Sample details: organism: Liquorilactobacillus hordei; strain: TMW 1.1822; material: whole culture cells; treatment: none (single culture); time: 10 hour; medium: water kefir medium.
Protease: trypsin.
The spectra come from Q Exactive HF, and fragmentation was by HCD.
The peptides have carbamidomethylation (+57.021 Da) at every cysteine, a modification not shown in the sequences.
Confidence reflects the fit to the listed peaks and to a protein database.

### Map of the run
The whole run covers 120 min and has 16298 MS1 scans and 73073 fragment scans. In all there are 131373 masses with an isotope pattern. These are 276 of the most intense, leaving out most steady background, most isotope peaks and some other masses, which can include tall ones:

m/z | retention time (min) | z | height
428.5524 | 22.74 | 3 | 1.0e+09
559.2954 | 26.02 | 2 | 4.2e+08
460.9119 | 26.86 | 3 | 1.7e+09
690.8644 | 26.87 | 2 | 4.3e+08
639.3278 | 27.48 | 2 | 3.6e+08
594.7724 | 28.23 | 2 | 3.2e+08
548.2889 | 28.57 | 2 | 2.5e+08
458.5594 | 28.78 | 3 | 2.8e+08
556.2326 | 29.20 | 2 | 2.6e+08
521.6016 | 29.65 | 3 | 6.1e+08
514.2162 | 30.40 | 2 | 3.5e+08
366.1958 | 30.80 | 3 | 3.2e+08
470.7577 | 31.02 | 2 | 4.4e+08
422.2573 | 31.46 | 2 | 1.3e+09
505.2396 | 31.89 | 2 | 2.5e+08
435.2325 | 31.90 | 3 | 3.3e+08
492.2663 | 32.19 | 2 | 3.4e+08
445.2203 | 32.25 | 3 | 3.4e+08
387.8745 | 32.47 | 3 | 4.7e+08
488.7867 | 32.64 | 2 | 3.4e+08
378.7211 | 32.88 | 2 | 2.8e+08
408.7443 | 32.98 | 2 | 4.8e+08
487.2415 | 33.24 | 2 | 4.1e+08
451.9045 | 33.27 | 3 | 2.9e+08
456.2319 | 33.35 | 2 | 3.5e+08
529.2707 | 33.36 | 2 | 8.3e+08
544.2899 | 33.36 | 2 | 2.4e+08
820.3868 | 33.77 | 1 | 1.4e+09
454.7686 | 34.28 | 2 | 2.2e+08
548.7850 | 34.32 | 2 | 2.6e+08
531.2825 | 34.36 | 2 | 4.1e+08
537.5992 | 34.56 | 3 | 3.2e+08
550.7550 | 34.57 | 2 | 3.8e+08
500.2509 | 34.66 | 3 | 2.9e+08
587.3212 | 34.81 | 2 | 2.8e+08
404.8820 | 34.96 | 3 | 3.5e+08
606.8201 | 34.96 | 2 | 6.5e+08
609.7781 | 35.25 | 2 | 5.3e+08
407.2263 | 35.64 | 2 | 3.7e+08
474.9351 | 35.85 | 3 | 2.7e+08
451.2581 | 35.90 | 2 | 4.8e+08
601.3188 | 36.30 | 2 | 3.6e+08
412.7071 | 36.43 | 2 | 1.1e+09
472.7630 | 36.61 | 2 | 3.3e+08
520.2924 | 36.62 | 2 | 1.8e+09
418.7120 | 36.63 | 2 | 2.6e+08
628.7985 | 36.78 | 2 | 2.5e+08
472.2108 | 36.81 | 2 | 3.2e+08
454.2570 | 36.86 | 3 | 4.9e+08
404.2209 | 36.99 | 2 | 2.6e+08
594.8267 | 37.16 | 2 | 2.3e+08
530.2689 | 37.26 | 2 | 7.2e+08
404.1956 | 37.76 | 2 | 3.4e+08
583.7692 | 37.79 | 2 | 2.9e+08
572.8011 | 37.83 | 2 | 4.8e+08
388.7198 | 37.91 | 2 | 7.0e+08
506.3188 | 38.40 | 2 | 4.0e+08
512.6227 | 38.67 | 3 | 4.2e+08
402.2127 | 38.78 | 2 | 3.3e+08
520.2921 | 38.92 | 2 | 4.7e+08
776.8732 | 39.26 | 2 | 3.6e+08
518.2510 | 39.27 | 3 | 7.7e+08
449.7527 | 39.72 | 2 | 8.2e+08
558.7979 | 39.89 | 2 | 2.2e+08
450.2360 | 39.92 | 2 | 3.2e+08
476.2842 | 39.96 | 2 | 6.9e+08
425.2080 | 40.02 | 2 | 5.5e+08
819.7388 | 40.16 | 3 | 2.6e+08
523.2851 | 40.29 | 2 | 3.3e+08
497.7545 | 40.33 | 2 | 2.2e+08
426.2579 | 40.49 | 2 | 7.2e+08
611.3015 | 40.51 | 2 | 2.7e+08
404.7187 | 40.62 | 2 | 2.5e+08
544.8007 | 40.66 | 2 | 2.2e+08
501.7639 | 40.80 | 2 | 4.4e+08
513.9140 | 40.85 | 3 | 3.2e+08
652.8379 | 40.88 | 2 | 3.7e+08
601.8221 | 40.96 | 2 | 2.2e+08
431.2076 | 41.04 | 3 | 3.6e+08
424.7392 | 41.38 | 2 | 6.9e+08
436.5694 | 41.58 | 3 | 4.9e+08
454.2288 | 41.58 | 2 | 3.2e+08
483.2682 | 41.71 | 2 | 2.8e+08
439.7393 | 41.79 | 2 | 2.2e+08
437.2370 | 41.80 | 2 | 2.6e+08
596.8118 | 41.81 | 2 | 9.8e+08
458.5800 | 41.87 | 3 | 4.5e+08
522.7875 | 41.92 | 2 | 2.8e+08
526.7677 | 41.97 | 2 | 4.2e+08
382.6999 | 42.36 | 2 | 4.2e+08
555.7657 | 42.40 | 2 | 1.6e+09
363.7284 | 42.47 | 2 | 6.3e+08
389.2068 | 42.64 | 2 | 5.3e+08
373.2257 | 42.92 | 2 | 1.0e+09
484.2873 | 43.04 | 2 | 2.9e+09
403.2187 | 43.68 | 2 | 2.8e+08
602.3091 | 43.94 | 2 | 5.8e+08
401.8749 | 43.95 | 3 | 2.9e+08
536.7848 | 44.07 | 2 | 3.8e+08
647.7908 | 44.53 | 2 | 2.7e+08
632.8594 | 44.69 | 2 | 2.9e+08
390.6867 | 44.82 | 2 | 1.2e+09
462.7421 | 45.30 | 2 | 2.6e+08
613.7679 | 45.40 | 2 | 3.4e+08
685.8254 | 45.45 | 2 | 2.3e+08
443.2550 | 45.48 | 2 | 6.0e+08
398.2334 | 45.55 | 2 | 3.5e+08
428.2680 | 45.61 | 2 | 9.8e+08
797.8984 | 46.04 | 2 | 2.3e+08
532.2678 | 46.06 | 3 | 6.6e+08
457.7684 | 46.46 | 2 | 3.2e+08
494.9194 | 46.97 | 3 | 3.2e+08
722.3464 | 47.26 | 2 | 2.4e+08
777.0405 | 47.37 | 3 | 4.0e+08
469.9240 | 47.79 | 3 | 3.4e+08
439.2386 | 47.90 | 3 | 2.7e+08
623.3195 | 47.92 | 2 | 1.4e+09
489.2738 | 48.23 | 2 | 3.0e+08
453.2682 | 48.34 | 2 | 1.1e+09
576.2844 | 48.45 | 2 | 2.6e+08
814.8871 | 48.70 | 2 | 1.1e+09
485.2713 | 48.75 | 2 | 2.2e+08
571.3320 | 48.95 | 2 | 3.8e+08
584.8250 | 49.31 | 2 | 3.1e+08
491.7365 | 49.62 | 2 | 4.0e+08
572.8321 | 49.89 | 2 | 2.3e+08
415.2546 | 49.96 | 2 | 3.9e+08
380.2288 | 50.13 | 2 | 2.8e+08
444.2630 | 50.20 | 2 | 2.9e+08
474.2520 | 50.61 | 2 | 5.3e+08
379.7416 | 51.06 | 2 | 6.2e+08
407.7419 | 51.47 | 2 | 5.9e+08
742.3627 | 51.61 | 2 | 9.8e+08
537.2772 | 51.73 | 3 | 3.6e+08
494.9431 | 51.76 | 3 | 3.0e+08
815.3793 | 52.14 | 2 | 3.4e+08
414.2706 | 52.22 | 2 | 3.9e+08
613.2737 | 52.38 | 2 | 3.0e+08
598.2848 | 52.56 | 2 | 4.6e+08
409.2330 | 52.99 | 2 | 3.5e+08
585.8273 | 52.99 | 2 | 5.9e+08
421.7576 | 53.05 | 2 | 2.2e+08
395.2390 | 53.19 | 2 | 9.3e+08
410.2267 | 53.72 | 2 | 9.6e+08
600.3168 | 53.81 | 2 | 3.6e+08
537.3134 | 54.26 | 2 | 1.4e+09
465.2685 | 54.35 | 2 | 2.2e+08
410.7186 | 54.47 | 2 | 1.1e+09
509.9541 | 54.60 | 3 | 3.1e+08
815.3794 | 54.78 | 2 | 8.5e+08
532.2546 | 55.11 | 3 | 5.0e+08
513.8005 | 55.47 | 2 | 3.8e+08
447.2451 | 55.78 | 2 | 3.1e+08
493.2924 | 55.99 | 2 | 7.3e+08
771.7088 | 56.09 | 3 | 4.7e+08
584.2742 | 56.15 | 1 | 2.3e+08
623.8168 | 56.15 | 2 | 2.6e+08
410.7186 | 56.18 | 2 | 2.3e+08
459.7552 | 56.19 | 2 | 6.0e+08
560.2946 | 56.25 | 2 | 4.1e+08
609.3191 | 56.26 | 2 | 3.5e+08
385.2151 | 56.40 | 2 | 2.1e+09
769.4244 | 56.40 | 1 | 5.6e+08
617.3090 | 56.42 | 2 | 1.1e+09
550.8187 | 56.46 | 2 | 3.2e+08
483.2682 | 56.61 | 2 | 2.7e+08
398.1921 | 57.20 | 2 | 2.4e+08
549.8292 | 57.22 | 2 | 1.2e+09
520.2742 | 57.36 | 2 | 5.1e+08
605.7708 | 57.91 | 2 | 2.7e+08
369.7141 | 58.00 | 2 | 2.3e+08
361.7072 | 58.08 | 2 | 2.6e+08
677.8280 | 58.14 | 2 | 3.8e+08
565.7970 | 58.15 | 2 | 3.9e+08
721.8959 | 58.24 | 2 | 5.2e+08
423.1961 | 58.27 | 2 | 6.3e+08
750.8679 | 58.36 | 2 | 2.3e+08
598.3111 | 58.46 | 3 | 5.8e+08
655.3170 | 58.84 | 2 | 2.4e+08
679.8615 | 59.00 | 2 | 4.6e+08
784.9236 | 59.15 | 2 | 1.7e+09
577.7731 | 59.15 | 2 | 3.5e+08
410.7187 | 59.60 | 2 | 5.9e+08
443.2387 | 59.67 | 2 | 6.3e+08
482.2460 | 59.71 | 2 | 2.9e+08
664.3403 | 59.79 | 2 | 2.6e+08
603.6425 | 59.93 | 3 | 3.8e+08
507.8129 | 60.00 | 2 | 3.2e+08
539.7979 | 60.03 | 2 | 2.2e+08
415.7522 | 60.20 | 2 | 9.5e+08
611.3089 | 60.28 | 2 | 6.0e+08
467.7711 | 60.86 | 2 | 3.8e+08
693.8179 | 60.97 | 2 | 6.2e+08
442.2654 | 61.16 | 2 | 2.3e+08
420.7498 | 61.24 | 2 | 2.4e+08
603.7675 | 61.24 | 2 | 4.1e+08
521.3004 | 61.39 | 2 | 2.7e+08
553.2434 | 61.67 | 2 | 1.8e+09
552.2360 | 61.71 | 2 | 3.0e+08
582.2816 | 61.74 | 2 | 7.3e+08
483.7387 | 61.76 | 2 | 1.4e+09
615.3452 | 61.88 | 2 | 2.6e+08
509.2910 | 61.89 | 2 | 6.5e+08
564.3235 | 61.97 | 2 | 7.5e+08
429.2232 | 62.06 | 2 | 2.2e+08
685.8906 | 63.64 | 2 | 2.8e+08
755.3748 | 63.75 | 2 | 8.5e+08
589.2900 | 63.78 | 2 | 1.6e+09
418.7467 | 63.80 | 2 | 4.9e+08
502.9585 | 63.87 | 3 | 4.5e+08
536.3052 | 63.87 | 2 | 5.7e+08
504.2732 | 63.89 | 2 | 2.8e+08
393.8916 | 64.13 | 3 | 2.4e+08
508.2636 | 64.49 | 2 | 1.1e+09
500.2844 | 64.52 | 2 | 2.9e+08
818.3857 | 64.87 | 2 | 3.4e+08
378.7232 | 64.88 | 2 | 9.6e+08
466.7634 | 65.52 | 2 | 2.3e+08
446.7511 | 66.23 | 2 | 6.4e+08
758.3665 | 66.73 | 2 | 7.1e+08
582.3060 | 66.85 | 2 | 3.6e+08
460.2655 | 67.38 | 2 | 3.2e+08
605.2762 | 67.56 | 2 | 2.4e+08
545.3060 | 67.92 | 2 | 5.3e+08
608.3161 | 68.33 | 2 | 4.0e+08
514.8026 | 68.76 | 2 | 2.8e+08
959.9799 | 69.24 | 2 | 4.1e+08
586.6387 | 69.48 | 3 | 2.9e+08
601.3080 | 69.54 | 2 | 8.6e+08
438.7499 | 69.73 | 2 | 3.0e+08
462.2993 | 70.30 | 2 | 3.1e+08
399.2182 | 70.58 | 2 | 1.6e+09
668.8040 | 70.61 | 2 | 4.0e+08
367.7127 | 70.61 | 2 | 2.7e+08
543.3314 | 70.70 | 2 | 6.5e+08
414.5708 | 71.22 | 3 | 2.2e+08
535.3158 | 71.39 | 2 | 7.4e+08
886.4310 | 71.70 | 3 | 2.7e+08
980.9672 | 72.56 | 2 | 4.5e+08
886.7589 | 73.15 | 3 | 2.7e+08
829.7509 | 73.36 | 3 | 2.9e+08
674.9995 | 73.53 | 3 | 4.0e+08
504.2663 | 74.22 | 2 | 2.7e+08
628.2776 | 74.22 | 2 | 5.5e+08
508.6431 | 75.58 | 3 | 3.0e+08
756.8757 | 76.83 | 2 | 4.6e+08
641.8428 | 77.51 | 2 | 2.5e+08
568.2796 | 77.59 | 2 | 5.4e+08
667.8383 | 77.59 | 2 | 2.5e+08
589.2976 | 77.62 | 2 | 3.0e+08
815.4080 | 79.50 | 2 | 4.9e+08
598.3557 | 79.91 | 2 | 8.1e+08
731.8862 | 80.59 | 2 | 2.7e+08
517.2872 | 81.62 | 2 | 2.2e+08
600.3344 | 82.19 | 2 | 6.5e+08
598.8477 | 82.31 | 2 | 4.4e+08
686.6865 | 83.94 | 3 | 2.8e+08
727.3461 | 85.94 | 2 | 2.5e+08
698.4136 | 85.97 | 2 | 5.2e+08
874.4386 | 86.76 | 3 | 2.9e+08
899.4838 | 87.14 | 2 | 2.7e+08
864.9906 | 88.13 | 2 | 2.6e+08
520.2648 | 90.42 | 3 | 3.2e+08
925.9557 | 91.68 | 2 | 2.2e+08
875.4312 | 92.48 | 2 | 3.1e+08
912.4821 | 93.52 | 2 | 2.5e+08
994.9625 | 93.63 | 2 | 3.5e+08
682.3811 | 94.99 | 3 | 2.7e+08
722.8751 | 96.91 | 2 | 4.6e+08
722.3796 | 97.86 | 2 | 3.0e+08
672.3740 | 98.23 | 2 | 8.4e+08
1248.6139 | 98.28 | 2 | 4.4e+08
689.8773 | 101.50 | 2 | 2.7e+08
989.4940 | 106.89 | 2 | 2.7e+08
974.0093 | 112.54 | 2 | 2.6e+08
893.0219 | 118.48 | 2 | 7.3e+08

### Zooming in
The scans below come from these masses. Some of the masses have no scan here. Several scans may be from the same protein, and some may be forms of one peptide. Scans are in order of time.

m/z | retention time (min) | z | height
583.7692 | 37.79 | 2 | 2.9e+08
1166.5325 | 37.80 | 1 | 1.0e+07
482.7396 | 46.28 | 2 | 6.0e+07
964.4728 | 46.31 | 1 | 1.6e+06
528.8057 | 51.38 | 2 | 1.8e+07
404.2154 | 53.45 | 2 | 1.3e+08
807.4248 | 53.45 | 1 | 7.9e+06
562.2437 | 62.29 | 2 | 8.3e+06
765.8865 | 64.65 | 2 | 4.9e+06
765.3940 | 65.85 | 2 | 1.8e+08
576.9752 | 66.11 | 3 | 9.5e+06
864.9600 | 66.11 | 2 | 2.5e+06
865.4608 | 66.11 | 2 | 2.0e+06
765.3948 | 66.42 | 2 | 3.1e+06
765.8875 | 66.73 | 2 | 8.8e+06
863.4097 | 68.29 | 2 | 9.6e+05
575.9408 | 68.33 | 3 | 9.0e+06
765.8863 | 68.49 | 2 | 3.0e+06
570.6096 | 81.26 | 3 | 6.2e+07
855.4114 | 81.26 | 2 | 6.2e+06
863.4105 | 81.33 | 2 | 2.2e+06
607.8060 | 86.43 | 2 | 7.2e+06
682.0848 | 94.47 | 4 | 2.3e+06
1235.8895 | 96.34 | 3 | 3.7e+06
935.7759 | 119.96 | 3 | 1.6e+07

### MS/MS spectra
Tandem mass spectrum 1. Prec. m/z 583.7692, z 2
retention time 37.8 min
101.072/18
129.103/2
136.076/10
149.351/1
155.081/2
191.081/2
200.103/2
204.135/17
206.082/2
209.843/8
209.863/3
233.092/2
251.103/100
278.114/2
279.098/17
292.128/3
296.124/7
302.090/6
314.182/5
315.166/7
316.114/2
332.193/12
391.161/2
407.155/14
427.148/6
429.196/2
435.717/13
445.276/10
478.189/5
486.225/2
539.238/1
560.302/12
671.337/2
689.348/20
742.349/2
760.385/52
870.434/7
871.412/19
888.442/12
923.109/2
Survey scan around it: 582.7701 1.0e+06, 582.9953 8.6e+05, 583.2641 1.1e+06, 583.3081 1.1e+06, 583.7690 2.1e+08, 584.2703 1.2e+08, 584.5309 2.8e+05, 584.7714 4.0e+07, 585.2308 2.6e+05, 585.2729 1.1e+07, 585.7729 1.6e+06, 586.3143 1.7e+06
Possible peptides:
#1 DYQAEDLQGK - 99%
Source protein: Trigger factor (tig, A0A3S6QQN0, Liquorilactobacillus hordei)
Annotated peaks: y(2) +GK 204.135 | y(3) +Q 332.193 | y(4) +L 445.276 | y(5) +D 560.302 | y(6) +E 689.348 | y(7) +A 760.385 | y(8) +Q 888.442 | b(2) +DY 279.098 | b(3) +Q 407.155 | b(4) +A 478.189 | y(1)-H2O 129.103 | y(3)-H2O 314.182 | y(3)-NH3 315.166 | y(6)-H2O 671.337 | y(8)-H2O 870.434 | y(8)-NH3 871.412 | y(8)-H2O++ 435.717 | a(2) 251.103 | int. QA 200.103 | int. YQ 292.128 | int. AED 316.114 | int. AEDL 429.196 | imm Q 101.072 | imm Y 136.076

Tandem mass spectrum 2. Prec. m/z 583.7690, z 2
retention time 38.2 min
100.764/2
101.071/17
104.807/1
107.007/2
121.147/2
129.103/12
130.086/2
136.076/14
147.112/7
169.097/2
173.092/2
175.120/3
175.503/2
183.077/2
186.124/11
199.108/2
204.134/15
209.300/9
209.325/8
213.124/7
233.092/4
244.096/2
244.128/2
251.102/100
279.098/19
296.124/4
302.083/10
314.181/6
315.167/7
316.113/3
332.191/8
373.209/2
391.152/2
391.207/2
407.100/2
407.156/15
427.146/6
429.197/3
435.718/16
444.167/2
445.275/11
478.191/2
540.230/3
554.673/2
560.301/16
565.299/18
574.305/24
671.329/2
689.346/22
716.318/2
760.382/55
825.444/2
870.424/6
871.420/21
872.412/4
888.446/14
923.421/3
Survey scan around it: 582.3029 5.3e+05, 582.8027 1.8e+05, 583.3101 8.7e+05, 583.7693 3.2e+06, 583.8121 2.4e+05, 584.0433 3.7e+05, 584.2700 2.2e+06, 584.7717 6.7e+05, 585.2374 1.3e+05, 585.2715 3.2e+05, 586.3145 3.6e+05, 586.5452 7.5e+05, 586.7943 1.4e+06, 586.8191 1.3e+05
Same precursor as scan 1 and at about the same time. Recurring here: that scan's b(4), y(2), y(3), y(4), y(5), y(6), y(7) and y(8).
Possible peptides:
#1 DYQAEDLQGK - 99%
Source protein: Trigger factor (tig, A0A3S6QQN0, Liquorilactobacillus hordei)
Annotated peaks: y(1) +K 147.112 | y(2) +G 204.134 | y(3) +Q 332.191 | y(4) +L 445.275 | y(5) +D 560.301 | y(6) +E 689.346 | y(7) +A 760.382 | y(8) +Q 888.446 | b(2) +DY 279.098 | b(3) +Q 407.156 | b(4) +A 478.191 | y(1)-H2O 129.103 | y(1)-NH3 130.086 | y(2)-H2O 186.124 | y(3)-H2O 314.181 | y(3)-NH3 315.167 | y(6)-H2O 671.329 | y(8)-H2O 870.424 | y(8)-NH3 871.420 | y(8)-H2O++ 435.718 | a(2) 251.102 | int. AED 316.113 | int. AEDL 429.197 | imm Q 101.071 | imm Y 136.076

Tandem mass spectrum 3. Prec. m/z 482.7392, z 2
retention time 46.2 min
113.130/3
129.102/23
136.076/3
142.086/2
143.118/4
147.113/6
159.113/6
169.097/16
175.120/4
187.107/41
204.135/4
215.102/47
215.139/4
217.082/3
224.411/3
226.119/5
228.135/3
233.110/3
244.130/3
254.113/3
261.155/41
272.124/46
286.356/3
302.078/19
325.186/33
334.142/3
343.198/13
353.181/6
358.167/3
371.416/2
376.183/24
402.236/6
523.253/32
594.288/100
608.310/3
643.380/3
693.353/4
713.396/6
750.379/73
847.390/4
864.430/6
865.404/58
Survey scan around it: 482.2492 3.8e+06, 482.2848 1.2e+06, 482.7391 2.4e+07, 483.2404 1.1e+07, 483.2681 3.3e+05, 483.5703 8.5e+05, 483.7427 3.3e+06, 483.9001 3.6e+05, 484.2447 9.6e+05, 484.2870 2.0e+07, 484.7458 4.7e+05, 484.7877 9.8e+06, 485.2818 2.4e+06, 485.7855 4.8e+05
Possible peptides:
#1 VDGVAFDGGK - 99%
Source protein: Trigger factor (tig, A0A3S6QQN0, Liquorilactobacillus hordei)
Annotated peaks: y(1) +K 147.113 | y(2) +G 204.135 | y(3) +G 261.155 | y(4) +D 376.183 | y(5) +F 523.253 | y(6) +A 594.288 | y(7) +V 693.353 | y(8) +G 750.379 | y(9) +D 865.404 | b(2) +VD 215.102 | b(3) +G 272.124 | y(1)-H2O 129.102 | y(9)-H2O 847.390 | b(3)-H2O 254.113 | b(4)-H2O 353.181 | a(2) 187.107 | a(3) 244.130 | int. GVA 228.135 | int. AFD 334.142

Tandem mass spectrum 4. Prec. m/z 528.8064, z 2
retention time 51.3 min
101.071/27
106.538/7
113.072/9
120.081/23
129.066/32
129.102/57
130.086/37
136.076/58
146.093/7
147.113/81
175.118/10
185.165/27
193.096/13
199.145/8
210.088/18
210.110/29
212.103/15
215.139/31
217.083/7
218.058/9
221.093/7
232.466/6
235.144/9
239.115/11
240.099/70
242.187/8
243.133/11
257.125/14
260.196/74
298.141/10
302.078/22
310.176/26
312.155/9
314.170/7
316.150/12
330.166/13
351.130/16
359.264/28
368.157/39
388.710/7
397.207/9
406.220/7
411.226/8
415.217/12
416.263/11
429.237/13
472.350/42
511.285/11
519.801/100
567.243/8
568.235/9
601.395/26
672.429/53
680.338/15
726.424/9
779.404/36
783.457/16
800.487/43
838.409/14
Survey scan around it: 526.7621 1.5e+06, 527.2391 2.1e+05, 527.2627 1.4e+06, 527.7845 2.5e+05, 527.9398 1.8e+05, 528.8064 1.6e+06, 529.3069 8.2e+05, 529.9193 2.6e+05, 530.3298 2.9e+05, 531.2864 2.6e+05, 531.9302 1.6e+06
Possible peptides:
#1 QQQAELVLK - 99%
Source protein: Trigger factor (tig, A0A3S6QQN0, Liquorilactobacillus hordei)
Annotated peaks: y(1) +K 147.113 | y(2) +L 260.196 | y(3) +V 359.264 | y(4) +L 472.350 | y(5) +E 601.395 | y(6) +A 672.429 | y(7) +Q 800.487 | b(2) +QQ 257.125 | y(1)-H2O 129.102 | y(1)-NH3 130.086 | y(2)-H2O 242.187 | y(7)-NH3 783.457 | b(2)-H2O 239.115 | b(2)-NH3 240.099 | b(3)-NH3 368.157 | b(5)-NH3 568.235 | b(6)-H2O 680.338 | b(7)-H2O 779.404 | a(1) 101.071 | prec-H2O++ 519.801 | int. EL-CO 215.139 | int. EL 243.133 | int. AEL 314.170

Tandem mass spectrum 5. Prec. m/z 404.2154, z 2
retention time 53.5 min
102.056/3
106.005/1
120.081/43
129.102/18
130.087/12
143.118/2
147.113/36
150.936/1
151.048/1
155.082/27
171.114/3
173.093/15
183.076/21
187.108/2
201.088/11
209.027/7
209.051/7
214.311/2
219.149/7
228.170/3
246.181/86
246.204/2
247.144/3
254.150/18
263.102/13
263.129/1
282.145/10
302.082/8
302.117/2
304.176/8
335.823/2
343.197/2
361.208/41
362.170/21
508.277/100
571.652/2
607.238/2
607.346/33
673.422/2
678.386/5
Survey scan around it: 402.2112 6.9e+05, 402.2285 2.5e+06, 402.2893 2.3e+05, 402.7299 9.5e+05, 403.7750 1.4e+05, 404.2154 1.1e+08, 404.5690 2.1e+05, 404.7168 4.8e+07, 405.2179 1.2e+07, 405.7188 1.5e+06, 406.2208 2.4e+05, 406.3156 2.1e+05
Possible peptides:
#1 EAVFDVK - 99%
Source protein: Trigger factor (tig, A0A3S6QQN0, Liquorilactobacillus hordei)
Annotated peaks: y(1) +K 147.113 | y(2) +V 246.181 | y(3) +D 361.208 | y(4) +F 508.277 | y(5) +V 607.346 | y(5)++ 304.176 | y(6) +A 678.386 | b(2) +EA 201.088 | y(1)-H2O 129.102 | y(1)-NH3 130.087 | y(2)-H2O 228.170 | y(3)-H2O 343.197 | b(2)-H2O 183.076 | b(3)-H2O 282.145 | a(1) 102.056 | a(2) 173.093 | int. AV-CO 143.118 | int. AV 171.114 | int. VF-CO 219.149 | int. VF 247.144 | int. FD 263.102 | int. VFD 362.170 | imm F 120.081

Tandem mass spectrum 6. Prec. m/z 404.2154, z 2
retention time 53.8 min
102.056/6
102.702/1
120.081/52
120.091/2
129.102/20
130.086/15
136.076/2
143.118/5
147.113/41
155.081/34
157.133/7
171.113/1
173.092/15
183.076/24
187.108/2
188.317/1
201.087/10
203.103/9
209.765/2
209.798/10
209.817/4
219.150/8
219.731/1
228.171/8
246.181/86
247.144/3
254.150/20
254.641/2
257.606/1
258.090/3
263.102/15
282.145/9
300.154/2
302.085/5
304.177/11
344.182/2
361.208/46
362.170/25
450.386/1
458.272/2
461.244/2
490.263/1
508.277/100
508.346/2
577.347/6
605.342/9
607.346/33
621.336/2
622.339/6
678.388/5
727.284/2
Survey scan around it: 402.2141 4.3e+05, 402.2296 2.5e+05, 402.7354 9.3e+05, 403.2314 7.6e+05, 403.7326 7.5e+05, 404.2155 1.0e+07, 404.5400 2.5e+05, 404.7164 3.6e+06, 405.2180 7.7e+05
The same precursor as scan 5 and at about the same time. Shared peaks include scan 5's b(2), y(1), y(2), y(3), y(4), y(5), y(5)++ and y(6).
Possible peptides:
#1 EAVFDVK - 99%
Source protein: Trigger factor (tig, A0A3S6QQN0, Liquorilactobacillus hordei)
Annotated peaks: y(1) +K 147.113 | y(2) +V 246.181 | y(3) +D 361.208 | y(4) +F 508.277 | y(4)++ 254.641 | y(5) +V 607.346 | y(5)++ 304.177 | y(6) +A 678.388 | b(2) +EA 201.087 | b(3) +V 300.154 | y(1)-H2O 129.102 | y(1)-NH3 130.086 | y(2)-H2O 228.171 | y(3)-NH3 344.182 | y(4)-H2O 490.263 | b(2)-H2O 183.076 | b(3)-H2O 282.145 | a(1) 102.056 | a(2) 173.092 | int. AV-CO 143.118 | int. AV 171.113 | int. VF-CO 219.150 | int. VF 247.144 | int. FD 263.102 | int. VFD 362.170 | imm F 120.081

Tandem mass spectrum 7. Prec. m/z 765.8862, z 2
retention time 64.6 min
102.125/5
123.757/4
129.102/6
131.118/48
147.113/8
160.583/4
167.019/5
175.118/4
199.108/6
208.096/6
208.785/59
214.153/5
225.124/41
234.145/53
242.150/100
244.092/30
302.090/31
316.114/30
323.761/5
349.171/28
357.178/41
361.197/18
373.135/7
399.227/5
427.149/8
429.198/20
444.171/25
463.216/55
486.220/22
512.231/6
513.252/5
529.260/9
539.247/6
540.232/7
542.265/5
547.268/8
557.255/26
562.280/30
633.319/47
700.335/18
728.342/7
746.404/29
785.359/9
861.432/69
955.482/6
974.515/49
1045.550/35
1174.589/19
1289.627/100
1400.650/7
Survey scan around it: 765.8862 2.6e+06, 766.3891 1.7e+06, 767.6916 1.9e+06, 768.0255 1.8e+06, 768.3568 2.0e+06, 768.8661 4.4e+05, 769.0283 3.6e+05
Possible peptides:
#1 IQDEAIDIAVNN(deam)SK - 98%
Source protein: Trigger factor (tig, A0A3S6QQN0, Liquorilactobacillus hordei)
Annotated peaks: y(1) +K 147.113 | y(2) +S 234.145 | y(3) +N(deam) 349.171 | y(4) +N 463.216 | y(5) +V 562.280 | y(6) +A 633.319 | y(7) +I 746.404 | y(8) +D 861.432 | y(9) +I 974.515 | y(10) +A 1045.550 | y(11) +E 1174.589 | y(12) +D 1289.627 | b(2) +IQ 242.150 | b(3) +D 357.178 | b(4) +E 486.220 | b(5) +A 557.255 | b(7) +ID 785.359 | y(1)-H2O 129.102 | y(13)-NH3 1400.650 | y(13)-H2O++ 700.335 | b(2)-NH3 225.124 | b(5)-H2O 539.247 | b(5)-NH3 540.232 | a(2) 214.153 | a(5) 529.260 | int. QD 244.092 | int. DEA 316.114 | int. QDE 373.135 | int. DEAI 429.198 | int. QDEA 444.171

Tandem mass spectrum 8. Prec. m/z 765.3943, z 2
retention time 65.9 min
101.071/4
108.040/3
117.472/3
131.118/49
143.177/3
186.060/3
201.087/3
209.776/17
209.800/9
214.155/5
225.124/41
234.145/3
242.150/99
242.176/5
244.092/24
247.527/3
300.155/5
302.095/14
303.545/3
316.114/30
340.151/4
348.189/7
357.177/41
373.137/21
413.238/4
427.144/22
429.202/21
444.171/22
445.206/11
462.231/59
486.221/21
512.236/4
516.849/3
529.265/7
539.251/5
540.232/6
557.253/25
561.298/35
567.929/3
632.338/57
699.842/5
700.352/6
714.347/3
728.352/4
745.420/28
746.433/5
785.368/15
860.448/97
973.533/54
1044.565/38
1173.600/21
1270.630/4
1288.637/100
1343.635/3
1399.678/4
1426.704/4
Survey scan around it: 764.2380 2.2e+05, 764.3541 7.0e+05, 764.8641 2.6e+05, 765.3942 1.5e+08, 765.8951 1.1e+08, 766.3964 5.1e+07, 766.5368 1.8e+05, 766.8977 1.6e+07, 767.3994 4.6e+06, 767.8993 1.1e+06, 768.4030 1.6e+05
Compared with scan 7, this peptide measures about 0.98 Da lighter. The peaks in common include that scan's b(2), b(3), b(4), b(5), b(7) and y(2). Moved by the same mass: scan 7's y(3) to 348.189, y(4) to 462.231, y(5) to 561.298, y(6) to 632.338, y(7) to 745.420.
Possible peptides:
#1 IQDEAIDIAVNNSK - 99%
Source protein: Trigger factor (tig, A0A3S6QQN0, Liquorilactobacillus hordei)
Annotated peaks: y(2) +SK 234.145 | y(3) +N 348.189 | y(4) +N 462.231 | y(5) +V 561.298 | y(6) +A 632.338 | y(7) +I 745.420 | y(8) +D 860.448 | y(9) +I 973.533 | y(10) +A 1044.565 | y(11) +E 1173.600 | y(12) +D 1288.637 | b(2) +IQ 242.150 | b(3) +D 357.177 | b(4) +E 486.221 | b(5) +A 557.253 | b(7) +ID 785.368 | y(4)-NH3 445.206 | y(12)-H2O 1270.630 | y(13)-NH3 1399.678 | y(13)-H2O++ 699.842 | b(2)-NH3 225.124 | b(3)-NH3 340.151 | b(5)-H2O 539.251 | b(5)-NH3 540.232 | a(2) 214.155 | a(5) 529.265 | int. EA 201.087 | int. QD 244.092 | int. AID 300.155 | int. DEA 316.114 | int. QDE 373.137 | int. AIDI 413.238 | int. DEAI 429.202 | int. QDEA 444.171 | imm Q 101.071

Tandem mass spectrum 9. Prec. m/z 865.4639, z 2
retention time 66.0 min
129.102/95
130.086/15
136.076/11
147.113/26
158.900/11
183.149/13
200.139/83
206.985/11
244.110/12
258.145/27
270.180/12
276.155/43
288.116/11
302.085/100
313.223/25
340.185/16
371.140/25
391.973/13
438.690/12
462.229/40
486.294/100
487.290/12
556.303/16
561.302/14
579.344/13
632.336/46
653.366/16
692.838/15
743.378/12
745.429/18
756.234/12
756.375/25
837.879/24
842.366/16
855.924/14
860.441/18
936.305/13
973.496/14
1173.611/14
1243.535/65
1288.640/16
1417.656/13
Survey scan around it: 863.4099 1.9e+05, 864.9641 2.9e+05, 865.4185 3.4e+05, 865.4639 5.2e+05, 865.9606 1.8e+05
Possible peptides:
#1 AKIQDEAIDIAVNNSK picked at isotope +1 - 99%
Source protein: Trigger factor (tig, A0A3S6QQN0, Liquorilactobacillus hordei)
Annotated peaks: y(1) +K 147.113 | y(4) +NNS 462.229 | y(5) +V 561.302 | y(6) +A 632.336 | y(7) +I 745.429 | y(8) +D 860.441 | y(11) +EAI 1173.611 | y(12) +D 1288.640 | b(2) +AK 200.139 | b(3) +I 313.223 | b(5) +QD 556.303 | b(7) +EA 756.375 | y(1)-H2O 129.102 | y(1)-NH3 130.086

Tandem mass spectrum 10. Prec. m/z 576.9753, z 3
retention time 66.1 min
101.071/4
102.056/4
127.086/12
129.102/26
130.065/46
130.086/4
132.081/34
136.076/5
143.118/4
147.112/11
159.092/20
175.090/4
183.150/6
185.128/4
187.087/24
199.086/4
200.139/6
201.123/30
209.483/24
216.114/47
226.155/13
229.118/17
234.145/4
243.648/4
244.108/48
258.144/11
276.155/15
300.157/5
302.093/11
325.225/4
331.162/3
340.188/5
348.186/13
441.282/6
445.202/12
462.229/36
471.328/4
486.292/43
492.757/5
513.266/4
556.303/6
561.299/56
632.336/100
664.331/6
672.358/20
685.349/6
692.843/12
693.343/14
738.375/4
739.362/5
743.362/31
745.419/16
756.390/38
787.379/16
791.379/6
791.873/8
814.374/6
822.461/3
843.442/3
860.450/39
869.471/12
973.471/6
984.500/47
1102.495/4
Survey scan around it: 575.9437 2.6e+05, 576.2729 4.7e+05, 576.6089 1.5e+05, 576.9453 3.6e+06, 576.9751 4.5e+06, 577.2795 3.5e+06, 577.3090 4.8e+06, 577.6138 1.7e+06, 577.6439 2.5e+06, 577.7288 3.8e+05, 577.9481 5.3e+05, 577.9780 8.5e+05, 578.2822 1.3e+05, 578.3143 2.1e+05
Relative to scan 8, this peptide measures about 199.13 Da heavier. The peaks in common include scan 8's y(2), y(3), y(4), y(5), y(6), y(7) and y(8). Moved by the same mass: that scan's b(2) to 441.282 (b(4) here), b(3) to 556.303 (b(5) here), b(4) to 685.349 (b(6) here), b(5) to 756.390 (b(7) here), b(7) to 984.500 (b(9) here).
Possible peptides:
#1 AKIQDEAIDIAVNNSK - 99%
Source protein: Trigger factor (tig, A0A3S6QQN0, Liquorilactobacillus hordei)
Annotated peaks: y(1) +K 147.112 | y(2) +S 234.145 | y(3) +N 348.186 | y(4) +N 462.229 | y(5) +V 561.299 | y(6) +A 632.336 | y(7) +I 745.419 | y(8) +D 860.450 | b(2) +AK 200.139 | b(4) +IQ 441.282 | b(5) +D 556.303 | b(6) +E 685.349 | b(7) +A 756.390 | b(8) +I 869.471 | b(9) +D 984.500 | b(9)++ 492.757 | y(1)-H2O 129.102 | y(1)-NH3 130.086 | y(3)-NH3 331.162 | y(4)-NH3 445.202 | b(7)-H2O 738.375 | b(7)-NH3 739.362 | int. AI 185.128 | int. ID-CO 201.123 | int. ID 229.118 | int. AID 300.157 | imm Q 101.071 | imm E 102.056

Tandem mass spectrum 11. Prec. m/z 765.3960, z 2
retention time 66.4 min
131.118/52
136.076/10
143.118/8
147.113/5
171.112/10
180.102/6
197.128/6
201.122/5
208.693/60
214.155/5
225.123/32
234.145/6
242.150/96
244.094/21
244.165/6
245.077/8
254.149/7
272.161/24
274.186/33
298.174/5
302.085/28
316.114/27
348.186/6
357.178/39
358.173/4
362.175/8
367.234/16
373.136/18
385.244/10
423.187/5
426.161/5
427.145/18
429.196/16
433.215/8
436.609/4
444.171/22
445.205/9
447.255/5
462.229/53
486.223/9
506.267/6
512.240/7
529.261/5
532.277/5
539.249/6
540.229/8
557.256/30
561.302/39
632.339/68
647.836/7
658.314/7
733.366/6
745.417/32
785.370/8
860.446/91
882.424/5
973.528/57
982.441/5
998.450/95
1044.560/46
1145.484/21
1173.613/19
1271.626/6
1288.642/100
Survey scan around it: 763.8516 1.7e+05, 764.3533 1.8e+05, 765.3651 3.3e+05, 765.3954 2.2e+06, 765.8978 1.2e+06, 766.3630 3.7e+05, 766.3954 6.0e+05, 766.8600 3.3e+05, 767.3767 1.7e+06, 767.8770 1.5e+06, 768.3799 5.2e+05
Same precursor as scan 8. Recurring here: scan 8's y(5), y(6), y(7), y(8), y(9), y(10), y(11) and y(12).
Possible peptides:
#1 IQDEAIDIAVNNSK - 99%
Source protein: Trigger factor (tig, A0A3S6QQN0, Liquorilactobacillus hordei)
Annotated peaks: y(1) +K 147.113 | y(2) +S 234.145 | y(3) +N 348.186 | y(4) +N 462.229 | y(5) +V 561.302 | y(6) +A 632.339 | y(7) +I 745.417 | y(8) +D 860.446 | y(9) +I 973.528 | y(10) +A 1044.560 | y(11) +E 1173.613 | y(12) +D 1288.642 | b(2) +IQ 242.150 | b(3) +D 357.178 | b(4) +E 486.223 | b(5) +A 557.256 | b(7) +ID 785.370 | y(4)-NH3 445.205 | y(12)-NH3 1271.626 | b(2)-NH3 225.123 | b(5)-H2O 539.249 | b(5)-NH3 540.229 | a(2) 214.155 | a(5) 529.261 | int. QD 244.094 | int. DE 245.077 | int. DEA 316.114 | int. QDE 373.136 | int. DEAI 429.196 | int. QDEA 444.171
Further peaks fit a co-eluting peptide: AVTLM(ox)PNEGPDDVR, charge 2, m/z 765.37; its peaks: b(2) 171.112 | b(3) 272.161 | y(2) 274.186 | b(4) 385.244 | b(5) 532.277 | y(6) 658.314 | y(9) 998.450 | y(10) 1145.484

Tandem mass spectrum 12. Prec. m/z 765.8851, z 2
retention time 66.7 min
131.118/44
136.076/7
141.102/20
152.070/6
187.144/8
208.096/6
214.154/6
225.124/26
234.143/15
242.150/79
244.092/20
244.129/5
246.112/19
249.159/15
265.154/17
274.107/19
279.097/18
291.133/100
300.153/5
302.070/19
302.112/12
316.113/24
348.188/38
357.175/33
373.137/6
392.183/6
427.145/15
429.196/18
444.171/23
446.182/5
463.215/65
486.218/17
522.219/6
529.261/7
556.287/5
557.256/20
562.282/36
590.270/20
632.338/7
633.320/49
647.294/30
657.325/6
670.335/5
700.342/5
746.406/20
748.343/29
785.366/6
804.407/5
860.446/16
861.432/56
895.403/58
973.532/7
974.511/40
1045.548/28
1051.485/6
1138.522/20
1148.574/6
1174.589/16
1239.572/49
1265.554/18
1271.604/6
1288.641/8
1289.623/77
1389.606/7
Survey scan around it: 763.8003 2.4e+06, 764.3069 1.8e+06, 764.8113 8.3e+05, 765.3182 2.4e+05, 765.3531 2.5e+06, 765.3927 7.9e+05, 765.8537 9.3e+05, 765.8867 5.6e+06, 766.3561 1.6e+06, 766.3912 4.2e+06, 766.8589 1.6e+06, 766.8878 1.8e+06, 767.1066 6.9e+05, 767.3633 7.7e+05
Same precursor as scan 7, but 2 min later. A modification may sit on another residue here, which would move the fragments between the two sites. Recurring here: that scan's y(5), y(6), y(7), y(8), y(9), y(10), y(11) and y(12).
Possible peptides:
#1 IQDEAIDIAVN(deam)NSK - 95%
Source protein: Trigger factor (tig, A0A3S6QQN0, Liquorilactobacillus hordei)
Annotated peaks: y(2) +SK 234.143 | y(3) +N 348.188 | y(4) +N(deam) 463.215 | y(5) +V 562.282 | y(6) +A 633.320 | y(7) +I 746.406 | y(8) +D 861.432 | y(9) +I 974.511 | y(10) +A 1045.548 | y(11) +E 1174.589 | y(12) +D 1289.623 | b(2) +IQ 242.150 | b(3) +D 357.175 | b(4) +E 486.218 | b(5) +A 557.256 | b(6) +I 670.335 | b(7) +D 785.366 | y(4)-NH3 446.182 | y(12)-H2O 1271.604 | y(13)-H2O++ 700.342 | b(2)-NH3 225.124 | a(2) 214.154 | a(5) 529.261 | int. QD 244.092 | int. AID 300.153 | int. DEA 316.113 | int. QDE 373.137 | int. DEAI 429.196 | int. QDEA 444.171

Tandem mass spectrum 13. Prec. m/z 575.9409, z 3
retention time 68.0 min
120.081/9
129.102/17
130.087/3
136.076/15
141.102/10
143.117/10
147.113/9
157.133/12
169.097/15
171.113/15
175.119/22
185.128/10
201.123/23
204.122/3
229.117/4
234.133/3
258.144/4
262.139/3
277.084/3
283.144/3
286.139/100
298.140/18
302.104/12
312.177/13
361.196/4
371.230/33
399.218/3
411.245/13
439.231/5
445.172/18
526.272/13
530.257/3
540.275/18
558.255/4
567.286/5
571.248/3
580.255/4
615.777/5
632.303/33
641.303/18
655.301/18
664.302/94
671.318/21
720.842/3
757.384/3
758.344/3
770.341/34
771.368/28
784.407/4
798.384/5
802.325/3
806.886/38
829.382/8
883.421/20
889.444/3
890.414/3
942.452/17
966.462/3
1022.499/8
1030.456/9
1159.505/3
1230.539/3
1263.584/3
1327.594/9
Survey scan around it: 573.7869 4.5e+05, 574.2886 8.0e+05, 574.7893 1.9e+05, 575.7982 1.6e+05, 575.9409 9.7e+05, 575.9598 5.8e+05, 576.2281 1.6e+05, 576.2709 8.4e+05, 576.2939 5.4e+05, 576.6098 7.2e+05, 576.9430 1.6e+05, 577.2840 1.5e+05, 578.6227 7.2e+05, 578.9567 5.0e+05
Possible peptides:
#1 IGDIPAEM(ox)IEDDVHR - 99%
Source protein: Trigger factor (tig, A0A3S6QQN0, Liquorilactobacillus hordei)
Annotated peaks: y(1) +R 175.119 | y(2) +H 312.177 | y(3) +V 411.245 | y(4) +D 526.272 | y(5) +D 641.303 | y(6) +E 770.341 | y(7) +I 883.421 | y(8) +M(ox) 1030.456 | y(9) +E 1159.505 | y(9)++ 580.255 | y(10) +A 1230.539 | y(10)++ 615.777 | y(11) +P 1327.594 | y(11)++ 664.302 | y(12)++ +I 720.842 | b(2) +IG 171.113 | b(3) +D 286.139 | y(8)-CH4SO 966.462 | y(9)-H2O++ 571.248 | y(11)-CH4SO++ 632.303 | y(11)-H2O++ 655.301 | a(2) 143.117 | a(3) 258.144 | int. PA-CO 141.102 | int. PA 169.097 | int. DI-CO 201.123 | int. DI 229.117 | int. EM(ox) 277.084 | int. PAE 298.140 | int. PAEM(ox) 445.172 | int. PAEM(ox)I 558.255

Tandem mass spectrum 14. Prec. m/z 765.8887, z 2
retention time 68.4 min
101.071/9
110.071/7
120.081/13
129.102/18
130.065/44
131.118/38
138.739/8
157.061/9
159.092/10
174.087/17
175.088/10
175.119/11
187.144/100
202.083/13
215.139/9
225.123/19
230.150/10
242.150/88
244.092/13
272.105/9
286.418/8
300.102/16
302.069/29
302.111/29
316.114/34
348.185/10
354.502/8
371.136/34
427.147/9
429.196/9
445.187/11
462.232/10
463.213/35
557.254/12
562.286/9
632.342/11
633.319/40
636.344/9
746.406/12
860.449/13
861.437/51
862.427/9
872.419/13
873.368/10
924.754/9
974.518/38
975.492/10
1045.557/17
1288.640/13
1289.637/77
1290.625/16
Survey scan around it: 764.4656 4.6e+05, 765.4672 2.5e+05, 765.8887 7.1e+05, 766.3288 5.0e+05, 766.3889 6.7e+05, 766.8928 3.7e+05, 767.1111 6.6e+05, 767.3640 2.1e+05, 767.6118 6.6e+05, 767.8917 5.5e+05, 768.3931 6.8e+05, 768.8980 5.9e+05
The same precursor as scan 7, but 4 min later. A modification may sit on another residue here, which would move the fragments between the two sites. The peaks in common include scan 7's y(4), y(5), y(6), y(7), y(8), y(9), y(10) and y(12).
Possible peptides:
#1 IQDEAIDIAVN(deam)NSK - 90%
Source protein: Trigger factor (tig, A0A3S6QQN0, Liquorilactobacillus hordei)
Annotated peaks: y(3) +NSK 348.185 | y(4) +N(deam) 463.213 | y(5) +V 562.286 | y(6) +A 633.319 | y(7) +I 746.406 | y(8) +D 861.437 | y(9) +I 974.518 | y(10) +A 1045.557 | y(12) +DE 1289.637 | b(2) +IQ 242.150 | b(5) +DEA 557.254 | y(1)-H2O 129.102 | b(2)-NH3 225.123 | int. DEA 316.114 | int. DEAI 429.196 | imm Q 101.071

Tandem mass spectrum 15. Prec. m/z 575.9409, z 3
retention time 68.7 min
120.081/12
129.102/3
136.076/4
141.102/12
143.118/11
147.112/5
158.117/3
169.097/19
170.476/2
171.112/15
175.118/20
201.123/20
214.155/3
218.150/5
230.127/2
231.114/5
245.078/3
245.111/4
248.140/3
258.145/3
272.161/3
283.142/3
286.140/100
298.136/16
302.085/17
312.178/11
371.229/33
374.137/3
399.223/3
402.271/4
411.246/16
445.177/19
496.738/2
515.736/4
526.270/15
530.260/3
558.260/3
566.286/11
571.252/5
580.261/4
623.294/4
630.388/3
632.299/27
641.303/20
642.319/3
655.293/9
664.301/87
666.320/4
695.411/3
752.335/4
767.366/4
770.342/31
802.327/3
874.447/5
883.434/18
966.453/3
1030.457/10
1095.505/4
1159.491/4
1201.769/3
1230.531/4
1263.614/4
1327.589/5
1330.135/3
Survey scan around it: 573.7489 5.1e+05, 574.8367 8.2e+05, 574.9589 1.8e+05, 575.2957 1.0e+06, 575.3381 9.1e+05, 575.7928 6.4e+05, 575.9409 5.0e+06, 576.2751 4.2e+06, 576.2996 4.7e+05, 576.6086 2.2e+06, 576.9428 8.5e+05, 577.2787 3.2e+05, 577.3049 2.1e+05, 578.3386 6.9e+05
The same precursor as scan 13. Shared peaks include that scan's y(6), y(7), y(8), y(9), y(9)++, y(10), y(11) and y(11)++.
Possible peptides:
#1 IGDIPAEM(ox)IEDDVHR - 99%
Source protein: Trigger factor (tig, A0A3S6QQN0, Liquorilactobacillus hordei)
Annotated peaks: y(1) +R 175.118 | y(2) +H 312.178 | y(3) +V 411.246 | y(4) +D 526.270 | y(5) +D 641.303 | y(6) +E 770.342 | y(7) +I 883.434 | y(8) +M(ox) 1030.457 | y(8)++ 515.736 | y(9) +E 1159.491 | y(9)++ 580.261 | y(10) +A 1230.531 | y(11) +P 1327.589 | y(11)++ 664.301 | b(2) +IG 171.112 | b(3) +D 286.140 | b(4) +I 399.223 | y(5)-H2O 623.294 | y(6)-H2O 752.335 | y(9)-CH4SO 1095.505 | y(9)-H2O++ 571.252 | y(11)-CH4SO++ 632.299 | y(11)-H2O++ 655.293 | a(2) 143.118 | a(3) 258.145 | a(4) 371.229 | int. PA-CO 141.102 | int. PA 169.097 | int. ED 245.078 | int. PAEM(ox) 445.177 | int. PAEM(ox)I 558.260

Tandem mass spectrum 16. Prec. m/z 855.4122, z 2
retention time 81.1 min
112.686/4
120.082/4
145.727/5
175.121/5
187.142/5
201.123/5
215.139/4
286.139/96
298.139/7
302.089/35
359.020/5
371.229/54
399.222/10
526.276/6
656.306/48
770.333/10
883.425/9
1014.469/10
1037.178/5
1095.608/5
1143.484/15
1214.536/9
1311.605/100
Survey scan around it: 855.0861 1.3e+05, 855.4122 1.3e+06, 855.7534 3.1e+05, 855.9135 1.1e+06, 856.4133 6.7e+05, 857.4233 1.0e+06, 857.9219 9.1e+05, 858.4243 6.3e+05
Relative to scan 13, this peptide measures about 15.99 Da lighter. Recurring here: scan 13's b(3), y(1), y(4), y(6) and y(7). Moved by the same mass, divided by the ion's charge: that scan's y(8) to 1014.469, y(10) to 1214.536, y(11) to 1311.605, y(11)++ to 656.306.
Possible peptides:
#1 IGDIPAEMIEDDVHR - 99%
Source protein: Trigger factor (tig, A0A3S6QQN0, Liquorilactobacillus hordei)
Annotated peaks: y(1) +R 175.121 | y(4) +DVH 526.276 | y(6) +ED 770.333 | y(7) +I 883.425 | y(8) +M 1014.469 | y(10) +AE 1214.536 | y(11) +P 1311.605 | y(11)++ 656.306 | b(3) +IGD 286.139 | b(4) +I 399.222 | a(4) 371.229 | int. PAE 298.139

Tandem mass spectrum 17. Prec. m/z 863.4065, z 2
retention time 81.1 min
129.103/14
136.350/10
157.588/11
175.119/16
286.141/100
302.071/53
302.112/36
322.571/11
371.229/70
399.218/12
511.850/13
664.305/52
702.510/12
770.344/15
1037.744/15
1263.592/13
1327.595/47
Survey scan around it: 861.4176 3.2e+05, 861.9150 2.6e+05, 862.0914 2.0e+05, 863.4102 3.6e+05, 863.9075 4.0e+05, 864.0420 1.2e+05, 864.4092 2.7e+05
The same neutral mass as scan 13, in a different charge state, but 13 min later. The peaks in common include scan 13's b(3), y(1), y(6), y(11) and y(11)++.
Possible peptides:
#1 IGDIPAEM(ox)IEDDVHR - 90%
Source protein: Trigger factor (tig, A0A3S6QQN0, Liquorilactobacillus hordei)
Annotated peaks: y(1) +R 175.119 | y(6) 770.344 | y(11) 1327.595 | y(11)++ 664.305 | b(3) +IGD 286.141 | y(11)-CH4SO 1263.592

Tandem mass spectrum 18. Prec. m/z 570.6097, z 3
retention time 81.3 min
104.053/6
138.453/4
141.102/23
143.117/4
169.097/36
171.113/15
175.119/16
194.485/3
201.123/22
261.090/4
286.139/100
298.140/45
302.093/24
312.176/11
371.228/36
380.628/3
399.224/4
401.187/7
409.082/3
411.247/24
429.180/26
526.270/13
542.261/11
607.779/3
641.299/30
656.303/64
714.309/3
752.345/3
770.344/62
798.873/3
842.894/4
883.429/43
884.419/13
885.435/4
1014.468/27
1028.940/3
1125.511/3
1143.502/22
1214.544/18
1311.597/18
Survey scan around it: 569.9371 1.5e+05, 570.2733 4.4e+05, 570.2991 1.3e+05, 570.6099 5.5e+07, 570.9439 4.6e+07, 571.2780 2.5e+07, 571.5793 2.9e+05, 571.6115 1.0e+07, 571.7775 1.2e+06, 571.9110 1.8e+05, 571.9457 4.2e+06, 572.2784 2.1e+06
The same neutral mass as scan 16, at another charge and at about the same time. Shared peaks include scan 16's y(1), y(4), y(6), y(7), y(8), y(10), y(11) and y(11)++.
Possible peptides:
#1 IGDIPAEMIEDDVHR - 99%
Source protein: Trigger factor (tig, A0A3S6QQN0, Liquorilactobacillus hordei)
Annotated peaks: y(1) +R 175.119 | y(2) +H 312.176 | y(3) +V 411.247 | y(4) +D 526.270 | y(5) +D 641.299 | y(6) +E 770.344 | y(7) +I 883.429 | y(8) +M 1014.468 | y(9) +E 1143.502 | y(10) +A 1214.544 | y(10)++ 607.779 | y(11) +P 1311.597 | y(11)++ 656.303 | y(14)++ +GDI 798.873 | b(2) +IG 171.113 | b(3) +D 286.139 | b(4) +I 399.224 | y(9)-H2O 1125.511 | a(2) 143.117 | a(4) 371.228 | int. PA-CO 141.102 | int. PA 169.097 | int. EM 261.090 | int. PAE 298.140 | int. PAEM 429.180 | int. PAEMI 542.261 | imm M 104.053

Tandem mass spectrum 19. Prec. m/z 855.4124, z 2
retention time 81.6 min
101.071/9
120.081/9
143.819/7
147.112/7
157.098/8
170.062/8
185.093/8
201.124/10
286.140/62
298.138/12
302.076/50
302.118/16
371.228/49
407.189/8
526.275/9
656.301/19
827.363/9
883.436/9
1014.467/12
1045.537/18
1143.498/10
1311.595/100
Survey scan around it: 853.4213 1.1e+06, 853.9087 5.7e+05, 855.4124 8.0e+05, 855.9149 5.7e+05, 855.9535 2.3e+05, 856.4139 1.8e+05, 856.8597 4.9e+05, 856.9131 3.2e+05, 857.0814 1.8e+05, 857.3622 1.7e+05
Same precursor as scan 16. Shared peaks include that scan's b(3), y(4), y(7), y(8), y(11) and y(11)++.
Possible peptides:
#1 IGDIPAEMIEDDVHR - 90%
Source protein: Trigger factor (tig, A0A3S6QQN0, Liquorilactobacillus hordei)
Annotated peaks: y(4) 526.275 | y(7) +IED 883.436 | y(8) +M 1014.467 | y(9) +E 1143.498 | y(11) +PA 1311.595 | y(11)++ 656.301 | b(3) +IGD 286.140 | int. PAE 298.138

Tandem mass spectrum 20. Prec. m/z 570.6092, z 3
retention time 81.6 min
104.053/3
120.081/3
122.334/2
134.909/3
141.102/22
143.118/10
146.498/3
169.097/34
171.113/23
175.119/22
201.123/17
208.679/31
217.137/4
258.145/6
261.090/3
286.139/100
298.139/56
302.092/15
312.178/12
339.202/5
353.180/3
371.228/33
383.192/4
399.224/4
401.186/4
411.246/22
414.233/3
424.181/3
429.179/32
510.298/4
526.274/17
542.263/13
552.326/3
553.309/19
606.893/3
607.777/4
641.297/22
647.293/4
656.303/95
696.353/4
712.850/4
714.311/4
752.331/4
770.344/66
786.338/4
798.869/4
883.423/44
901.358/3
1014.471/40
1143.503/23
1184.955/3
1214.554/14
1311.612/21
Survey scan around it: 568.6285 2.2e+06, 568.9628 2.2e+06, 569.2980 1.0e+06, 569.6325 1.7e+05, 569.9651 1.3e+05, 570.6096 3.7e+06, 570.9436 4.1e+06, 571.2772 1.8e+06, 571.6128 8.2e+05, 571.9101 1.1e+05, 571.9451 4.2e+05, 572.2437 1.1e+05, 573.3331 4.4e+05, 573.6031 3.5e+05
The same precursor as scan 18 and at about the same time. The peaks in common include that scan's y(7), y(8), y(9), y(10), y(10)++, y(11), y(11)++ and y(14)++.
Possible peptides:
#1 IGDIPAEMIEDDVHR - 99%
Source protein: Trigger factor (tig, A0A3S6QQN0, Liquorilactobacillus hordei)
Annotated peaks: y(1) +R 175.119 | y(2) +H 312.178 | y(3) +V 411.246 | y(4) +D 526.274 | y(5) +D 641.297 | y(6) +E 770.344 | y(7) +I 883.423 | y(8) +M 1014.471 | y(9) +E 1143.503 | y(10) +A 1214.554 | y(10)++ 607.777 | y(11) +P 1311.612 | y(11)++ 656.303 | y(12)++ +I 712.850 | y(14)++ +GD 798.869 | b(2) +IG 171.113 | b(3) +D 286.139 | b(4) +I 399.224 | b(7) +PAE 696.353 | y(6)-H2O 752.331 | y(11)-H2O++ 647.293 | a(2) 143.118 | a(3) 258.145 | a(4) 371.228 | int. PA-CO 141.102 | int. PA 169.097 | int. EM 261.090 | int. PAE 298.139 | int. GDIP 383.192 | int. PAEM 429.179 | int. PAEMI 542.263 | imm M 104.053

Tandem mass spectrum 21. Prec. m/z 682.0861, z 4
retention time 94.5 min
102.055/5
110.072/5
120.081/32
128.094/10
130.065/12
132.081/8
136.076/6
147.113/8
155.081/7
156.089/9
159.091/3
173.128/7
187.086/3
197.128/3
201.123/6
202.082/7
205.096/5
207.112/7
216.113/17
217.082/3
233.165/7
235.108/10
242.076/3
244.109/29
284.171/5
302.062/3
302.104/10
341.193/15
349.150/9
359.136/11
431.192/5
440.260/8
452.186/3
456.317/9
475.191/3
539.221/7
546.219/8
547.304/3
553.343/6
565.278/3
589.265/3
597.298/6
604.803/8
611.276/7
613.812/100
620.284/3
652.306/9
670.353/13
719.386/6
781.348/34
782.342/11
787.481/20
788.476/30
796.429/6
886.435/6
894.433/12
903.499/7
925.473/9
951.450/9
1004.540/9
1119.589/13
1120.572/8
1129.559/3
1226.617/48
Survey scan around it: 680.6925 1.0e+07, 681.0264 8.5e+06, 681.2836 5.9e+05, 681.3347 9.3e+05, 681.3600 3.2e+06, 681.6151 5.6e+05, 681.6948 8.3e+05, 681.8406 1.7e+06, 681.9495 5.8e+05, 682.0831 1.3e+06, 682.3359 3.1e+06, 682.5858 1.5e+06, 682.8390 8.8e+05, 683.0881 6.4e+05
Possible peptides:
#1 AENHSLELGSNSFIPGFEDQLVGHK - 99%
Source protein: Trigger factor (tig, A0A3S6QQN0, Liquorilactobacillus hordei)
Annotated peaks: y(1) +K 147.113 | y(2) +H 284.171 | y(3) +G 341.193 | y(4) +V 440.260 | y(5) +L 553.343 | y(7) +DQ 796.429 | y(8) +E 925.473 | y(10) +GF 1129.559 | y(10)++ 565.278 | y(11) +P 1226.617 | y(11)++ 613.812 | y(12)++ +I 670.353 | b(4) 452.186 | b(5) +S 539.221 | b(6) +L 652.306 | b(7) +E 781.348 | b(8) +L 894.433 | b(9) +G 951.450 | b(12)++ +SNS 620.284 | y(11)-H2O++ 604.803 | b(12)-H2O++ 611.276 | int. PG 155.081 | int. SL-CO 173.128 | int. SL 201.123 | int. SN 202.082 | int. GF 205.096 | int. SF-CO 207.112 | int. SF 235.108 | int. NSF 349.150 | int. PGFE 431.192 | int. PGFED 546.219 | imm E 102.055 | imm H 110.072 | imm F 120.081

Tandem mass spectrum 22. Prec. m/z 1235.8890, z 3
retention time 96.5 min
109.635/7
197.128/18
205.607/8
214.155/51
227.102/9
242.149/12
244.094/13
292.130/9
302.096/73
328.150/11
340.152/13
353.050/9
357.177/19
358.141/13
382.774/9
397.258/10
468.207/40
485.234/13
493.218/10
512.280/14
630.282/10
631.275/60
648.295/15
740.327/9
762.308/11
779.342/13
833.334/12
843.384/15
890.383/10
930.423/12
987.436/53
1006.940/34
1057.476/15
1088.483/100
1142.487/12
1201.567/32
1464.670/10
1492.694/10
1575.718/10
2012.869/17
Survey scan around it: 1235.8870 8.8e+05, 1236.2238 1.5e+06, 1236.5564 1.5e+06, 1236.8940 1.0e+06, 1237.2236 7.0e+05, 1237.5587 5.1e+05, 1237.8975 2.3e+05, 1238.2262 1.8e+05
Possible peptides:
#1 QIDQYMAGMQQQGITPEMYYQITGSSEDDLHK - 90%
Source protein: Trigger factor (tig, A0A3S6QQN0, Liquorilactobacillus hordei)
Annotated peaks: y(3) +LHK 397.258 | y(4) +D 512.280 | y(7) +SED 843.384 | y(8) +S 930.423 | y(9) +G 987.436 | y(10) +T 1088.483 | y(11) +I 1201.567 | y(13) +YQ 1492.694 | y(17) 2012.869 | y(17)++ 1006.940 | y(18)++ +T 1057.476 | b(2) +QI 242.149 | b(3) +D 357.177 | b(4) +Q 485.234 | b(5) +Y 648.295 | b(6) +M 779.342 | b(3)-NH3 340.152 | b(4)-NH3 468.207 | b(5)-H2O 630.282 | b(5)-NH3 631.275 | b(6)-NH3 762.308 | b(7)-NH3 833.334 | b(8)-NH3 890.383 | b(14)-NH3 1575.718 | a(2) 214.155 | int. PE 227.102 | int. DQ 244.094 | int. QY 292.130 | int. TPE 328.150 | int. PEM 358.141

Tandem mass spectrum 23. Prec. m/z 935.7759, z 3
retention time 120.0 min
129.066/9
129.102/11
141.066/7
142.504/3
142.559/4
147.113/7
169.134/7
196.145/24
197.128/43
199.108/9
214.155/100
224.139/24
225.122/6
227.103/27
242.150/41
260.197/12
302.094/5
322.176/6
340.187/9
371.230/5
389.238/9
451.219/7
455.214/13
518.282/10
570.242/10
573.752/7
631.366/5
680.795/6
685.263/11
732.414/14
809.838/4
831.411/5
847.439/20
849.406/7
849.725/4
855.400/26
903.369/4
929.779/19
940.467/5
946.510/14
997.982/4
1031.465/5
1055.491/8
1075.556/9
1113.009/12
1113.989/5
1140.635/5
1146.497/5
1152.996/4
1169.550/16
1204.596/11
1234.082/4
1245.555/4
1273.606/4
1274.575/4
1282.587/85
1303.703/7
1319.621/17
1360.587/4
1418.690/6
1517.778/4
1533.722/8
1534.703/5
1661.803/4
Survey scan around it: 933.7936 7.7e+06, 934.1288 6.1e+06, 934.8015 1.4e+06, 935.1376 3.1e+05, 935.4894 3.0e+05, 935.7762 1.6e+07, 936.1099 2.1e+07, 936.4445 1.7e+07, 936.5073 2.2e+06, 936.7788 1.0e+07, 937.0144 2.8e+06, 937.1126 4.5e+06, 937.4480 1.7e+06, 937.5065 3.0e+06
Possible peptides:
#1 QLPELDDDFAKDVDEEVDTLEELK - 99%
Source protein: Trigger factor (tig, A0A3S6QQN0, Liquorilactobacillus hordei)
Annotated peaks: y(1) +K 147.113 | y(2) +L 260.197 | y(3) +E 389.238 | y(4) +E 518.282 | y(5) +L 631.366 | y(6) +T 732.414 | y(7) +D 847.439 | y(8) +V 946.510 | y(9) +E 1075.556 | y(10) +E 1204.596 | y(11) +D 1319.621 | y(12) +V 1418.690 | y(13) +D 1533.722 | y(14) +K 1661.803 | y(14)++ 831.411 | y(16)++ +FA 940.467 | y(17)++ +D 997.982 | y(18)++ +D 1055.491 | y(19)++ +D 1113.009 | y(20)++ +L 1169.550 | y(21)++ +E 1234.082 | y(22)++ +P 1282.587 | y(22)+++ 855.400 | b(2) +QL 242.150 | y(1)-H2O 129.102 | y(3)-H2O 371.230 | b(2)-H2O 224.139 | b(2)-NH3 225.122 | b(3)-NH3 322.176 | b(4)-NH3 451.219 | a(2) 214.155 | prec-H2O+++ 929.779 | int. PE-CO 199.108 | int. PE 227.103 | int. LPE 340.187 | int. PELD 455.214 | int. PELDD 570.242

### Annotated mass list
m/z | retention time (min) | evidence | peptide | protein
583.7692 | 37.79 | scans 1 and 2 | DYQAEDLQGK | tig
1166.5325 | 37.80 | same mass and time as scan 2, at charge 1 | DYQAEDLQGK | tig
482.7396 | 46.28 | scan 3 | VDGVAFDGGK | tig
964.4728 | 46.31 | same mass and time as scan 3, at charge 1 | VDGVAFDGGK | tig
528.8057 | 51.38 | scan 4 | QQQAELVLK | tig
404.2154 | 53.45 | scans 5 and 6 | EAVFDVK | tig
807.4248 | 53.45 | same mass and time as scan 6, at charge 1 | EAVFDVK | tig
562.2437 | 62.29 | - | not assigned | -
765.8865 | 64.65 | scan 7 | IQDEAIDIAVNN(deam)SK | tig
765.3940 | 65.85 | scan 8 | IQDEAIDIAVNNSK | tig
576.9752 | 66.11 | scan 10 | AKIQDEAIDIAVNNSK | tig
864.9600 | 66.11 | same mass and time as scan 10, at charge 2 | AKIQDEAIDIAVNNSK | tig
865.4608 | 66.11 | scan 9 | AKIQDEAIDIAVNNSK picked at isotope +1 | tig
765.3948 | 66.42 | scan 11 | IQDEAIDIAVNNSK | tig
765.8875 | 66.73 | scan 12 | IQDEAIDIAVN(deam)NSK | tig
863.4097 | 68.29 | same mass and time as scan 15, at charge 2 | IGDIPAEM(ox)IEDDVHR | tig
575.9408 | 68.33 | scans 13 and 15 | IGDIPAEM(ox)IEDDVHR | tig
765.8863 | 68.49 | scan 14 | IQDEAIDIAVN(deam)NSK | tig
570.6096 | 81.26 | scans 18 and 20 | IGDIPAEMIEDDVHR | tig
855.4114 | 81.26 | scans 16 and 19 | IGDIPAEMIEDDVHR | tig
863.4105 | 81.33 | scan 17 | IGDIPAEM(ox)IEDDVHR | tig
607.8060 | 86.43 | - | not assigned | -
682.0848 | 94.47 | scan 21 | AENHSLELGSNSFIPGFEDQLVGHK | tig
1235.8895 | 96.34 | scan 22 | QIDQYMAGMQQQGITPEMYYQITGSSEDDLHK | tig
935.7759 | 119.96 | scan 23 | QLPELDDDFAKDVDEEVDTLEELK | tig

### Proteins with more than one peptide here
- Scans 1, 2, 3, 4, 5, 6, 7, 8, 9, 10, 11, 12, 13, 14, 15, 16, 17, 18, 19, 20, 21, 22 and 23: 10 peptides of Trigger factor (tig, A0A3S6QQN0, Liquorilactobacillus hordei). These scans cover residues 147-155, 174-208, 222-238, 246-269 and 286-348 of its 434 residues.